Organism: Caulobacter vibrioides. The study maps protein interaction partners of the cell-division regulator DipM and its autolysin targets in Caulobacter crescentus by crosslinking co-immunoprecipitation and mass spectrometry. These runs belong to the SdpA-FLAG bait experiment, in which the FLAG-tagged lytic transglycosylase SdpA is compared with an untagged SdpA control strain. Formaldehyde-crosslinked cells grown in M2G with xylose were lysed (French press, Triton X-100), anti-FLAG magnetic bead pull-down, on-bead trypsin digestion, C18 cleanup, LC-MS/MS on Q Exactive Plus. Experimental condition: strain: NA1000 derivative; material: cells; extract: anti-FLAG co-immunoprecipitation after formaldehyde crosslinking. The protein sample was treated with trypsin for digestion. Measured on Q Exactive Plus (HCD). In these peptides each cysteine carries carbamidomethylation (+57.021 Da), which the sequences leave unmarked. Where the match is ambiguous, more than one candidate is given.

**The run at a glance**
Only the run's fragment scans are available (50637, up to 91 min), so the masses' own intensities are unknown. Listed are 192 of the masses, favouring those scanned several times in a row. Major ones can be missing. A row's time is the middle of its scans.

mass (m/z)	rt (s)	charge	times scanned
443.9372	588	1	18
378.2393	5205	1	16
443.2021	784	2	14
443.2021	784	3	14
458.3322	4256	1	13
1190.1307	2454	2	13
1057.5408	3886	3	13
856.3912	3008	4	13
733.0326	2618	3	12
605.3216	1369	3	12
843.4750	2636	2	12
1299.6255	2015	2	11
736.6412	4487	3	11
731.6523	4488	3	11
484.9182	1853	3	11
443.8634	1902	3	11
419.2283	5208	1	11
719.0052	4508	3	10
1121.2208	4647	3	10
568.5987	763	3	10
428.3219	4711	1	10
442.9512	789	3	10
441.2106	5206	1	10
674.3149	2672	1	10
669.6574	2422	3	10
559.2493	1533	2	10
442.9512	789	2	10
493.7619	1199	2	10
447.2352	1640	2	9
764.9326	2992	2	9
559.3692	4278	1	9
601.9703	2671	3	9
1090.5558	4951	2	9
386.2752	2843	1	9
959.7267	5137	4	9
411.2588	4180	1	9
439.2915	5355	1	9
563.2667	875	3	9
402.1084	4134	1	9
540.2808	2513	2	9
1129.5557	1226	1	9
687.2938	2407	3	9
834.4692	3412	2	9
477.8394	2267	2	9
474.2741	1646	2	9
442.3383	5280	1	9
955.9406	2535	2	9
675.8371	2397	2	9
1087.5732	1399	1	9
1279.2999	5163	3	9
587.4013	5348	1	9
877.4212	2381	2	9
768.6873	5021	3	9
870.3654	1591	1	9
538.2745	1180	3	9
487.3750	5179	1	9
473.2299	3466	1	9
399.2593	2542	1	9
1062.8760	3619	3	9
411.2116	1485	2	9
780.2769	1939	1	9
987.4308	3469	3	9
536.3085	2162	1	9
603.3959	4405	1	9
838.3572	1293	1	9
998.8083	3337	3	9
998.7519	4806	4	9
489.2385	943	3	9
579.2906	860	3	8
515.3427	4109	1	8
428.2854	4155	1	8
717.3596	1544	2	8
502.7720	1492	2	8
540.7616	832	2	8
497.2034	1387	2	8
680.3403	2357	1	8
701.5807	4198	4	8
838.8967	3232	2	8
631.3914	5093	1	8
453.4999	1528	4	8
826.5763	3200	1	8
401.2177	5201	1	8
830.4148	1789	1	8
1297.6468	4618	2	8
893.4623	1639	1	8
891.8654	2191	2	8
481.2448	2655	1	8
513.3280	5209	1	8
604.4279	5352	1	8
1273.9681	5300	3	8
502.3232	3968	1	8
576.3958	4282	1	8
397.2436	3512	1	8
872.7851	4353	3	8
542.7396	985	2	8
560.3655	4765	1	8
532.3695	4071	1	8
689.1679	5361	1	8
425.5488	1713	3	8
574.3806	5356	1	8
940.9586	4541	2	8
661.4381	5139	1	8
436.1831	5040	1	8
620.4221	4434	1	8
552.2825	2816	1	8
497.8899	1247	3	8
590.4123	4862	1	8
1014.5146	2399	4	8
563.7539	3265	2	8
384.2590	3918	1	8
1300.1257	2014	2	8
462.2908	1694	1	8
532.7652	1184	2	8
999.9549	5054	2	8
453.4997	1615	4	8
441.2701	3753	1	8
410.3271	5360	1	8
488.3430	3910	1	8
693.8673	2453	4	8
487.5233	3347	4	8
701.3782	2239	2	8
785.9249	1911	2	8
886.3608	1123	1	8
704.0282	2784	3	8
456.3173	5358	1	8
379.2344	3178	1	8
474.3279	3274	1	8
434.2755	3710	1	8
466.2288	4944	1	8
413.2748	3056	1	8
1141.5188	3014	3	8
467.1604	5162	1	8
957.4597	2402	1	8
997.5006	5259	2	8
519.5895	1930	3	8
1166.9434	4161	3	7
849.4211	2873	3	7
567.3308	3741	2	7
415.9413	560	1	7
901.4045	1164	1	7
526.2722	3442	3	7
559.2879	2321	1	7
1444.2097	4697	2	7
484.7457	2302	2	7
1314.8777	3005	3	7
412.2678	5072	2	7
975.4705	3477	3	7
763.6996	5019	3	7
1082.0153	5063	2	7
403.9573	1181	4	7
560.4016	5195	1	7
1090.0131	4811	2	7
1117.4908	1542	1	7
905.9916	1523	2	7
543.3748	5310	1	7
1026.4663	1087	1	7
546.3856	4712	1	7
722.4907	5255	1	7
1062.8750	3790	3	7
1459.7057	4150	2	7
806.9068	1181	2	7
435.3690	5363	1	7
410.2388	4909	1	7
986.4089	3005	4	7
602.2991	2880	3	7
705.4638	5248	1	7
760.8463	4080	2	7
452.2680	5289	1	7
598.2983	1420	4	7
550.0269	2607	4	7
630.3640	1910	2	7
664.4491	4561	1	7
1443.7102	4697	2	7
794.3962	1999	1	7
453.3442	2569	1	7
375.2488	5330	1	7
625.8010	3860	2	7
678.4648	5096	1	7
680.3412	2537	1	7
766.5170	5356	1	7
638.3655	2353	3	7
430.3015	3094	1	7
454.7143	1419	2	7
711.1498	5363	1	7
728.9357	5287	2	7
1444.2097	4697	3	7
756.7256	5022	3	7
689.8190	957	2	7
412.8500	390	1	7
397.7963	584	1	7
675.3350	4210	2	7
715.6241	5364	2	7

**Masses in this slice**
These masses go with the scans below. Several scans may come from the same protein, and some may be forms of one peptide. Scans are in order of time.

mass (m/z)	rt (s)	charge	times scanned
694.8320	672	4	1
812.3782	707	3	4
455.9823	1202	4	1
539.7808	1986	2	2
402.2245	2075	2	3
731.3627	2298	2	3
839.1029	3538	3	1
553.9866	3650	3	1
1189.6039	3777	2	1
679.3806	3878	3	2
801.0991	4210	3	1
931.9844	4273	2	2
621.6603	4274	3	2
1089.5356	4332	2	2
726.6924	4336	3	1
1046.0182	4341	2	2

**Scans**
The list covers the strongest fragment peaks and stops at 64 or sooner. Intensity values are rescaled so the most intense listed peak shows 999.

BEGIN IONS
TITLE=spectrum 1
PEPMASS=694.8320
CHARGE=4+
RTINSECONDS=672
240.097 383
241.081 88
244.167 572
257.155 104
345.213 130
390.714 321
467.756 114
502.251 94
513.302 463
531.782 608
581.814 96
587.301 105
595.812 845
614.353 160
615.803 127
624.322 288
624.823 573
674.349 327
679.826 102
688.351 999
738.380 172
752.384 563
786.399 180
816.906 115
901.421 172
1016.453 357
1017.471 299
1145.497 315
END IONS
Peak annotations: 244.167: y2, 345.213: y3, 513.302: y5, 257.155: y5 2+, 614.353: y6, 786.399: y8, 901.421: y9, 1016.453: y10, 1145.497: y11, 390.714: b7 2+, 467.756: b9 2+, 531.782: b10 2+, 595.812: b11 2+, 624.322: b12 2+, 688.351: b13 2+, 752.384: b14 2+, 587.301: b11-NH3 2+, 615.803: b12-NH3 2+
Best match: GQRRPGQPGQQGQQQEDDGDTPATPK
Estimated probability: 99%

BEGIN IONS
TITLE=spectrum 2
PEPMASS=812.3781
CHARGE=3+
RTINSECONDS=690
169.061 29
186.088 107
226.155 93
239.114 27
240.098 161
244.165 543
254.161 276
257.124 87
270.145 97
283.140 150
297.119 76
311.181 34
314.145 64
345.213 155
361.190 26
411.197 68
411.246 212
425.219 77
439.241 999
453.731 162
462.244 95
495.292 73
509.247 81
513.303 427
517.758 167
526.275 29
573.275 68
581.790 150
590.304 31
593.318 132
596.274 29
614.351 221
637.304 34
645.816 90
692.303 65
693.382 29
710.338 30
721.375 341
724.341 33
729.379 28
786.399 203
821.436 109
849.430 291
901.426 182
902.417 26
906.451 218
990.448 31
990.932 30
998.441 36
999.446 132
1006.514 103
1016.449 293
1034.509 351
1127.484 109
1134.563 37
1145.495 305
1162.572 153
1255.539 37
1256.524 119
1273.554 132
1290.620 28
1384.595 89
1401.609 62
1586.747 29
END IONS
Relative to scan 1, the neutral mass is about 341.19 Da lighter. Shared peaks include that scan's y2, y3, y5, y6, y8, y9, y10 and y11. Moved by the same mass, divided by the ion's charge: that scan's b10 2+ to 361.190 (b7 2+ here), b11 2+ to 425.219 (b8 2+ here), b12 2+ to 453.731 (b9 2+ here), b13 2+ to 517.758 (b10 2+ here), b14 2+ to 581.790 (b11 2+ here).
Peak annotations: 244.165: y2, 345.213: y3, 513.303: y5, 614.351: y6, 729.379: y7, 786.399: y8, 901.426: y9, 1016.449: y10, 1145.495: y11, 1273.554: y12, 1401.609: y13, 254.161: b2, 311.181: b3, 439.241: b4, 593.318: b6, 721.375: b7, 361.190: b7 2+, 849.430: b8, 425.219: b8 2+, 906.451: b9, 453.731: b9 2+, 1034.509: b10, 517.758: b10 2+, 1162.572: b11, 581.790: b11 2+, 1290.620: b12, 645.816: b12 2+, 710.338: b13 2+, 226.155: y2-H2O, 495.292: y5-H2O, 998.441: y10-H2O, 1127.484: y11-H2O, 1255.539: y12-H2O, 1256.524: y12-NH3, 1384.595: y13-NH3, 692.303: y13-H2O 2+, 509.247: b10-NH3 2+, 573.275: b11-NH3 2+, 637.304: b12-NH3 2+, 411.246: a4, 693.382: a7, 821.436: a8, 1006.514: a10, 186.088: GQ internal, 257.124: QQ internal, 270.145: TPA internal, 283.140: PGQ internal, 314.145: GQQ internal, 411.197: QPGQ internal
Best match: RPGQPGQQGQQQEDDGDTPATPK
Estimated probability: 99%

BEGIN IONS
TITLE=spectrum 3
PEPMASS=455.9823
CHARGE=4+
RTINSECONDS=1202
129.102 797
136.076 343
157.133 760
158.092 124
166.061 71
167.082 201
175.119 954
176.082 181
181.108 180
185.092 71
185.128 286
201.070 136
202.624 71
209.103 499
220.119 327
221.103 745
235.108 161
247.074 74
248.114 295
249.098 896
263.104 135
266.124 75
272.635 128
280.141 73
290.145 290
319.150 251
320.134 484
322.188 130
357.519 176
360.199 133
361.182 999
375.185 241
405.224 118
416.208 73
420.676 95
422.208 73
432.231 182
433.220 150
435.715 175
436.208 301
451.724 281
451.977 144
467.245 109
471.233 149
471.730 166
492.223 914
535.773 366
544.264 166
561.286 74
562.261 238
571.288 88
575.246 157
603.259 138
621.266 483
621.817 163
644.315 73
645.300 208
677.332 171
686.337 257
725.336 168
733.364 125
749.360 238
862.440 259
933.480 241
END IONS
Peak annotations: 175.119: y1, 290.145: y2, 361.182: y3, 492.223: y4, 621.266: y5, 749.360: y6, 375.185: y6 2+, 862.440: y7, 933.480: y8, 467.245: y8 2+, 535.773: y9 2+, 357.519: y9 3+, 571.288: y10 2+, 621.817: y11 2+, 686.337: y12 2+, 266.124: b2, 158.092: y1-NH3, 603.259: y5-H2O, 677.332: y12-H2O 2+, 248.114: b2-H2O, 249.098: b2-NH3, 319.150: b3-H2O, 320.134: b3-NH3, 432.231: b4-H2O, 433.220: b4-NH3, 562.261: b5-NH3, 733.364: b7-H2O, 435.715: b8-H2O 2+, 436.208: b8-NH3 2+, 471.233: b9-H2O 2+, 451.724: parent-NH3 4+, 157.133: AL-CO internal, 181.108: HA-CO internal, 185.128: AL internal, 209.103: HA internal, 280.141: AHA internal, 322.188: HAL internal, 451.977: parent-NH3 4+ isotope, 471.730: b9-H2O 2+ isotope
Best match: QHALETAHALKEMADR
Estimated probability: 99%

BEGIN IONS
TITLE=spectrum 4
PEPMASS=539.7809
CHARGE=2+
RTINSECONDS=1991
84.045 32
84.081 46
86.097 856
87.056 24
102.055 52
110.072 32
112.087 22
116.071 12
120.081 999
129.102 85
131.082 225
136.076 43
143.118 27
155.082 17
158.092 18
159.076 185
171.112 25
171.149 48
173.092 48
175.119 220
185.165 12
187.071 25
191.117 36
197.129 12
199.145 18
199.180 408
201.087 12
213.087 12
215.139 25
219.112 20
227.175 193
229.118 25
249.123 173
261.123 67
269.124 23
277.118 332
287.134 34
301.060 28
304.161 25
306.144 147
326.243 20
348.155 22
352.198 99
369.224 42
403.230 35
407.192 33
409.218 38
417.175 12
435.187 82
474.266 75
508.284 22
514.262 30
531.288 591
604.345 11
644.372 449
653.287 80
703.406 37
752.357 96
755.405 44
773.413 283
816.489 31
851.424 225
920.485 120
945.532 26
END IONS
Peak annotations: 175.119: y1, 304.161: y2, 403.230: y3, 474.266: y4, 531.288: y5, 644.372: y6, 773.413: y7, 920.485: y8, 159.076: b2, 306.144: b3, 435.187: b4, 158.092: y1-NH3, 287.134: y2-NH3, 514.262: y5-NH3, 755.405: y7-H2O, 417.175: b4-H2O, 131.082: a2, 407.192: a4, 143.118: IG-CO internal, 171.112: IG internal, 191.117: AF-CO internal, 219.112: AF internal, 229.118: VE internal, 249.123: FE-CO internal, 277.118: FE internal, 348.155: AFE internal, 84.045: imm E-H2O, 86.097: imm L/I, 102.055: imm E, 112.087: imm R-NH3, 120.081: imm F
Best match: SAFEIGAVER
Estimated probability: 99%
Another precursor seems to contribute: LIVVDEAYR (2+, m/z 539.30): 227.175: b2, 326.243: b3, 409.218: y3, 653.287: y5, 752.357: y6, 851.424: y7

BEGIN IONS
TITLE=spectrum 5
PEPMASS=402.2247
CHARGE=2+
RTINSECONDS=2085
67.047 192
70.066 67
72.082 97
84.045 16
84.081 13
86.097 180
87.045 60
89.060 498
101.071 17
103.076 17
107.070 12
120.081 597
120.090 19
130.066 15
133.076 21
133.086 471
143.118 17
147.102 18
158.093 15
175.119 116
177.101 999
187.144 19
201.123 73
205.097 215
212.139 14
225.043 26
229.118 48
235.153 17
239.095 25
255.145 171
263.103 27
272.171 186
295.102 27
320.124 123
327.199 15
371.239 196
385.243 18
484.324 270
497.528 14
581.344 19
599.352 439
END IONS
Peak annotations: 175.119: y1, 272.171: y2, 371.239: y3, 484.324: y4, 599.352: y5, 205.097: b2, 320.124: b3, 158.093: y1-NH3, 255.145: y2-NH3, 581.344: y5-H2O, 177.101: a2, 201.123: DI-CO internal, 229.118: DI internal, 263.103: FD internal, 70.066: imm P, 72.082: imm V, 86.097: imm L/I, 120.081: imm F
Best match: GFDIVPR
Estimated probability: 98%

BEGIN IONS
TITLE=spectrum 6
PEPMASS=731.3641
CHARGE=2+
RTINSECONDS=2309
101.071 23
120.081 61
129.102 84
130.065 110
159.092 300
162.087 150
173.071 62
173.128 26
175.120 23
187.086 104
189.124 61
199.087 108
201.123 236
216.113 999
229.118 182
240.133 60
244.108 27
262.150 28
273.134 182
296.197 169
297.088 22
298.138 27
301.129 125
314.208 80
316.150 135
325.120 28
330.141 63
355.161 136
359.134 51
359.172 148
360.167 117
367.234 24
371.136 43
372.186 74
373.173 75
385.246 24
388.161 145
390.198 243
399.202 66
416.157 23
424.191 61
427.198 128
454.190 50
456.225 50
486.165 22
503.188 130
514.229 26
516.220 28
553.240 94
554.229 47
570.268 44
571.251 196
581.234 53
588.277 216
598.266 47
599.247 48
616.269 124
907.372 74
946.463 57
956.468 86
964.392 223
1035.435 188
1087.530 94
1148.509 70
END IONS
Peak annotations: 175.120: y1, 262.150: y2, 907.372: y7, 454.190: y7 2+, 964.392: y8, 1035.435: y9, 1148.509: y10, 201.123: b2, 314.208: b3, 296.197: b3-H2O, 173.128: a2, 101.071: imm Q
Best match: LSIIAGPCQMESR
Estimated probability: 99%

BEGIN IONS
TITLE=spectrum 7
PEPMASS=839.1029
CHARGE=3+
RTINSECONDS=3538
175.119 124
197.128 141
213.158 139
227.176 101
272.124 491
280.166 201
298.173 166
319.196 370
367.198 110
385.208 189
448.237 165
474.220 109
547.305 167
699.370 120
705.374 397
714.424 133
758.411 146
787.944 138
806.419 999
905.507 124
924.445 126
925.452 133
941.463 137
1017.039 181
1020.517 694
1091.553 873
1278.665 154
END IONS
Peak annotations: 319.196: y3, 448.237: y4, 547.305: y5, 705.374: y7, 806.419: y8, 1020.517: y10, 1091.553: y11, 272.124: b3, 385.208: b4, 699.370: b7, 941.463: b10, 367.198: b4-H2O, 924.445: b10-NH3, 197.128: PV internal, 213.158: VL internal, 280.166: PVT-H2O internal, 298.173: PVT internal, 925.452: b10-NH3 isotope
Best match: GDVLSNINGAPVTSVADVTSAVETAK
Estimated probability: 90%

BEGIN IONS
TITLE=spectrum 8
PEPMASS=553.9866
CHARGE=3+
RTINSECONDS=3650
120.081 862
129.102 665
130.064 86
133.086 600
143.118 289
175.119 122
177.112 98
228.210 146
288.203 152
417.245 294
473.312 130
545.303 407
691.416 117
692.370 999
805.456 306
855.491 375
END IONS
Peak annotations: 175.119: y1, 288.203: y2, 417.245: y3, 545.303: y4, 692.370: y5, 805.456: y6, 855.491: b9, 143.118: a2, 120.081: imm F
Best match: GIGLKDSLAIFQEIR
Estimated probability: 90%

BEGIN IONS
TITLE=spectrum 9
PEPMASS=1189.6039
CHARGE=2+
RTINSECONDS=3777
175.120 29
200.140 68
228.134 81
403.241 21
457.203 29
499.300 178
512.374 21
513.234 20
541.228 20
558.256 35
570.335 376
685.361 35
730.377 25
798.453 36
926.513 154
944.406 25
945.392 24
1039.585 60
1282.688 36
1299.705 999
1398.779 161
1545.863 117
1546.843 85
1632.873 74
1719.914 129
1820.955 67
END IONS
Peak annotations: 175.120: y1, 499.300: y4, 570.335: y5, 685.361: y6, 798.453: y7, 926.513: y8, 1039.585: y9, 1299.705: y11, 1398.779: y12, 1545.863: y13, 1632.873: y14, 1719.914: y15, 1820.955: y16, 228.134: b2, 457.203: b4, 558.256: b5, 1282.688: y11-NH3, 541.228: b5-NH3, 200.140: a2, 730.377: PYIQID internal
Best match: NLNDTTSSFVPYIQIDAPINR
Estimated probability: 99%

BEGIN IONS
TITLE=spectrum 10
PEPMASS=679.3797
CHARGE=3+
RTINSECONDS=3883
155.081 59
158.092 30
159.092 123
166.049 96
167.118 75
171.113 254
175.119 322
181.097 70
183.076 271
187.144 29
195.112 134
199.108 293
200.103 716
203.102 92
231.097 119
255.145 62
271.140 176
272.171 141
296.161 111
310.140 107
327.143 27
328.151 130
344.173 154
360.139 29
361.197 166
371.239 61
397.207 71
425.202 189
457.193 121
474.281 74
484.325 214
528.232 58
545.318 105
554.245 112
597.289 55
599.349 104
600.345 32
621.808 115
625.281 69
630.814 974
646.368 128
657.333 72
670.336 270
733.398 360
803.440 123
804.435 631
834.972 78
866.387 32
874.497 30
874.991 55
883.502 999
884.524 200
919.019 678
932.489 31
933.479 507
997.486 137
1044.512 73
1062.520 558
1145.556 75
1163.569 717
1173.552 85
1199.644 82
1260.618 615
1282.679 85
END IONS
Relative to scan 5, the neutral mass is about 1232.68 Da heavier. Shared peaks include scan 5's y1, y2, y3, y4 and y5.
Peak annotations: 175.119: y1, 272.171: y2, 371.239: y3, 484.325: y4, 599.349: y5, 803.440: y7, 932.489: y8, 1199.644: y11, 834.972: y15 2+, 883.502: y16 2+, 919.019: y17 2+, 200.103: b2, 271.140: b3, 158.092: y1-NH3, 255.145: y2-NH3, 874.497: y16-H2O 2+, 874.991: y16-NH3 2+, 183.076: b2-NH3, 397.207: PGLE internal
Best match: AQAPSLRIPGLEGFDIVPR
Estimated probability: 99%

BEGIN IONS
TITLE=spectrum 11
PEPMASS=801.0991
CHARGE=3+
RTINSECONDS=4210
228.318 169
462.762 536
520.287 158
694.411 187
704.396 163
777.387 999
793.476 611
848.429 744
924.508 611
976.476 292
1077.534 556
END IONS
Peak annotations: 520.287: y4, 777.387: y7, 848.429: y8, 976.476: y9, 1077.534: y10, 694.411: b6, 793.476: b7, 924.508: b8, 462.762: b8 2+, 704.396: b13-H2O 2+
Best match: LRPMPVVMVSTLTQAGAEMTLR
Estimated probability: 90%

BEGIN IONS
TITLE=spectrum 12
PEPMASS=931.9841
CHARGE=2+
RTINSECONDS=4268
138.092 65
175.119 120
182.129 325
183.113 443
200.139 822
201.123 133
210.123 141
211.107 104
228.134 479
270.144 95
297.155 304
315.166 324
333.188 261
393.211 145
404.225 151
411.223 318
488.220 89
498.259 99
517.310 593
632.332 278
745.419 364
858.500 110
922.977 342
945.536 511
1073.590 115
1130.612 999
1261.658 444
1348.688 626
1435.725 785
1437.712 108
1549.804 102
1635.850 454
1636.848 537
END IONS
Peak annotations: 175.119: y1, 333.188: y3, 404.225: y4, 517.310: y5, 632.332: y6, 745.419: y7, 858.500: y8, 945.536: y9, 1073.590: y10, 1130.612: y11, 1261.658: y12, 1348.688: y13, 1435.725: y14, 1635.850: y16, 228.134: b2, 315.166: b3, 210.123: b2-H2O, 211.107: b2-NH3, 297.155: b3-H2O, 411.223: b4-NH3, 498.259: b5-NH3, 200.139: a2, 922.977: parent-H2O 2+, 183.113: SL-H2O internal, 201.123: SL internal, 1636.848: y16 isotope
Best match: QVSLSSMGQSILDLASAR
Estimated probability: 99%

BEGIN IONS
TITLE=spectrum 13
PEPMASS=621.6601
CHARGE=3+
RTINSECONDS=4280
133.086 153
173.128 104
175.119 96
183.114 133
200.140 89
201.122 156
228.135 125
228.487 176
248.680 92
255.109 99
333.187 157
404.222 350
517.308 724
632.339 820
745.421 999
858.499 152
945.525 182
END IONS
The same neutral mass as scan 12, in a different charge state and at about the same time. The peaks in common include scan 12's y1, y3, y4, y5, y6, y7, y8 and y9.
Peak annotations: 175.119: y1, 333.187: y3, 404.222: y4, 517.308: y5, 632.339: y6, 745.421: y7, 858.499: y8, 945.525: y9, 228.135: b2, 200.140: a2, 173.128: SL-CO internal, 183.114: SL-H2O internal, 201.122: SL internal
Best match: QVSLSSMGQSILDLASAR
Estimated probability: 99%

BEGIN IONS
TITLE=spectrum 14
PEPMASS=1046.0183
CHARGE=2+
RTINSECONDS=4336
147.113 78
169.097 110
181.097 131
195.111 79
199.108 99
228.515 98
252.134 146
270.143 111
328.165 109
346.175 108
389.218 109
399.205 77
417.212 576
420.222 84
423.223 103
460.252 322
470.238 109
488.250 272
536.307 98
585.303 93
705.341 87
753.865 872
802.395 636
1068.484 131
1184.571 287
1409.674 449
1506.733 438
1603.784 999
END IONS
Peak annotations: 147.113: y1, 423.223: y3, 536.307: y4, 1184.571: y10, 1409.674: y13, 705.341: y13 2+, 1506.733: y14, 753.865: y14 2+, 1603.784: y15, 802.395: y15 2+, 169.097: b2, 270.143: b3, 417.212: b4, 488.250: b5, 585.303: b6, 252.134: b3-H2O, 399.205: b4-H2O, 470.238: b5-H2O, 389.218: a4, 460.252: a5, 181.097: PT-H2O internal, 195.111: PP internal, 199.108: PT internal, 328.165: PTF-H2O internal, 346.175: PTF internal, 420.222: PPPGA internal
Best match: APTFAPPPGAPMSFADIFEK
Estimated probability: 99%

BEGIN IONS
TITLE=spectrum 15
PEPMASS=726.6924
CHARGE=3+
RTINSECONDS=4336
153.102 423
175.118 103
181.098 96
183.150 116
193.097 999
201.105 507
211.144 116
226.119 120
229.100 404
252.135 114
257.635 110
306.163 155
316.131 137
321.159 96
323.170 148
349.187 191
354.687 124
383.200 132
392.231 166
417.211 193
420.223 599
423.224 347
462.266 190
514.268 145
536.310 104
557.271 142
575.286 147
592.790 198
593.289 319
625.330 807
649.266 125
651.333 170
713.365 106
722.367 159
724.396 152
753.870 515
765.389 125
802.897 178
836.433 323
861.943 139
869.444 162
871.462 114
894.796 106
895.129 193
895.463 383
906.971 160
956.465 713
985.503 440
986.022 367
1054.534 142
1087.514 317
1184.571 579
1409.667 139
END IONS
Against scan 14, the neutral mass is about 87.03 Da heavier. Shared peaks include that scan's y3, y4, y10, y13 and y14 2+. Moved by the same mass: scan 14's b5 to 575.286 (b6 here).
Peak annotations: 423.224: y3, 536.310: y4, 651.333: y5, 722.367: y6, 869.444: y7, 956.465: y8, 1087.514: y9, 1184.571: y10, 592.790: y10 2+, 1409.667: y13, 753.870: y14 2+, 575.286: b6, 557.271: b6-H2O, 226.119: PGA internal, 252.135: PPG internal, 316.131: PMS internal, 323.170: PPGA internal, 349.187: PPPG internal, 417.211: APTF internal, 420.223: PPPGA internal, 514.268: PTFAP internal, 649.266: PMSFAD internal
Best match: SAPTFAPPPGAPMSFADIFEK
Estimated probability: 99%

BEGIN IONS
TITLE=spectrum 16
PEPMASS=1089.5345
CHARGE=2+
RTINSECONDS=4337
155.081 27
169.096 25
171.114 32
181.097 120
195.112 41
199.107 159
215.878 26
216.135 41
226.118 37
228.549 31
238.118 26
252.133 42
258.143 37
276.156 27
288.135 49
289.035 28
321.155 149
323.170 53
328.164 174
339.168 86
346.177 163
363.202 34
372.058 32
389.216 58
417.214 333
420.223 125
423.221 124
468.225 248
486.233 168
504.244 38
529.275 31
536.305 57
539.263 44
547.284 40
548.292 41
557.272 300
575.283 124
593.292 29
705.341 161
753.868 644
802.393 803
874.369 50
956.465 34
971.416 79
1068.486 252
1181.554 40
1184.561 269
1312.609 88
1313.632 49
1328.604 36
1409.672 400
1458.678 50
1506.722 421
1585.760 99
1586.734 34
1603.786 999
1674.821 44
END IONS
Same neutral mass as scan 15, at another charge and at about the same time. Shared peaks include scan 15's b6, y3, y4, y8, y10, y13 and y14 2+.
Peak annotations: 276.156: y2, 423.221: y3, 536.305: y4, 956.465: y8, 1184.561: y10, 1312.609: y12, 1409.672: y13, 705.341: y13 2+, 1506.722: y14, 753.868: y14 2+, 1603.786: y15, 802.393: y15 2+, 1674.821: y16, 504.244: b5, 575.283: b6, 258.143: y2-H2O, 1585.760: y15-H2O, 1586.734: y15-NH3, 238.118: b3-H2O, 339.168: b4-H2O, 486.233: b5-H2O, 557.272: b6-H2O, 547.284: a6, 155.081: PG internal, 169.096: AP internal, 171.114: PT-CO internal, 181.097: PT-H2O internal, 195.112: PP internal, 199.107: PT internal, 226.118: PGA internal, 252.133: PPG internal, 323.170: PPGA internal, 328.164: PTF-H2O internal, 346.177: PTF internal, 363.202: APPP internal, 417.214: APTF internal, 420.223: PPPGA internal
Best match: SAPTFAPPPGAPMSFADIFEK
Estimated probability: 99%

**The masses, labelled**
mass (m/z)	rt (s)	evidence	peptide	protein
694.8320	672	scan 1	GQRRPGQPGQQGQQQEDDGDTPATPK	DegP/HtrA-family serine protease (A0A0H3CA51)
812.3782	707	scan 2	RPGQPGQQGQQQEDDGDTPATPK	DegP/HtrA-family serine protease (A0A0H3CA51)
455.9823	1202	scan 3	QHALETAHALKEMADR	kdsA
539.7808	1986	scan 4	SAFEIGAVER	cheB1
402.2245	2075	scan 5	GFDIVPR	DegP/HtrA-family serine protease (A0A0H3CA51)
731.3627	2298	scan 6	LSIIAGPCQMESR	kdsA
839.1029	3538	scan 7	GDVLSNINGAPVTSVADVTSAVETAK	DegP/HtrA-family serine protease (A0A0H3CA51)
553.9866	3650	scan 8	GIGLKDSLAIFQEIR	kdsA
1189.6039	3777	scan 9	NLNDTTSSFVPYIQIDAPINR	DegP/HtrA-family serine protease (A0A0H3CA51)
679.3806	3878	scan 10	AQAPSLRIPGLEGFDIVPR	DegP/HtrA-family serine protease (A0A0H3CA51)
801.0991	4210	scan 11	LRPMPVVMVSTLTQAGAEMTLR	cheB1
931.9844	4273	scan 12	QVSLSSMGQSILDLASAR	cheB1
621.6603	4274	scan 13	QVSLSSMGQSILDLASAR	cheB1
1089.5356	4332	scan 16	SAPTFAPPPGAPMSFADIFEK	DegP/HtrA-family serine protease (A0A0H3CA51)
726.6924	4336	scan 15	SAPTFAPPPGAPMSFADIFEK	DegP/HtrA-family serine protease (A0A0H3CA51)
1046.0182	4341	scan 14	APTFAPPPGAPMSFADIFEK	DegP/HtrA-family serine protease (A0A0H3CA51)

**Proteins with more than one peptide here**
- Scans 1, 2, 5, 7, 9, 10, 14, 15 and 16: 8 peptides of DegP/HtrA-family serine protease (CCNA_02846, A0A0H3CA51). These scans cover residues 47-67, 81-125, 233-253 and 479-504 of its 530 residues.
- Scans 3, 6 and 8: 3 peptides of 2-dehydro-3-deoxyphosphooctonate aldolase (kdsA, B8H5A9). These scans cover residues 31-59 and 83-97 of its 287 residues.
- Scans 4, 11, 12 and 13: 3 peptides of Protein-glutamate methylesterase/protein-glutamine glutaminase 1 (cheB1, O87717). These scans cover residues 74-95 and 316-343 of its 344 residues.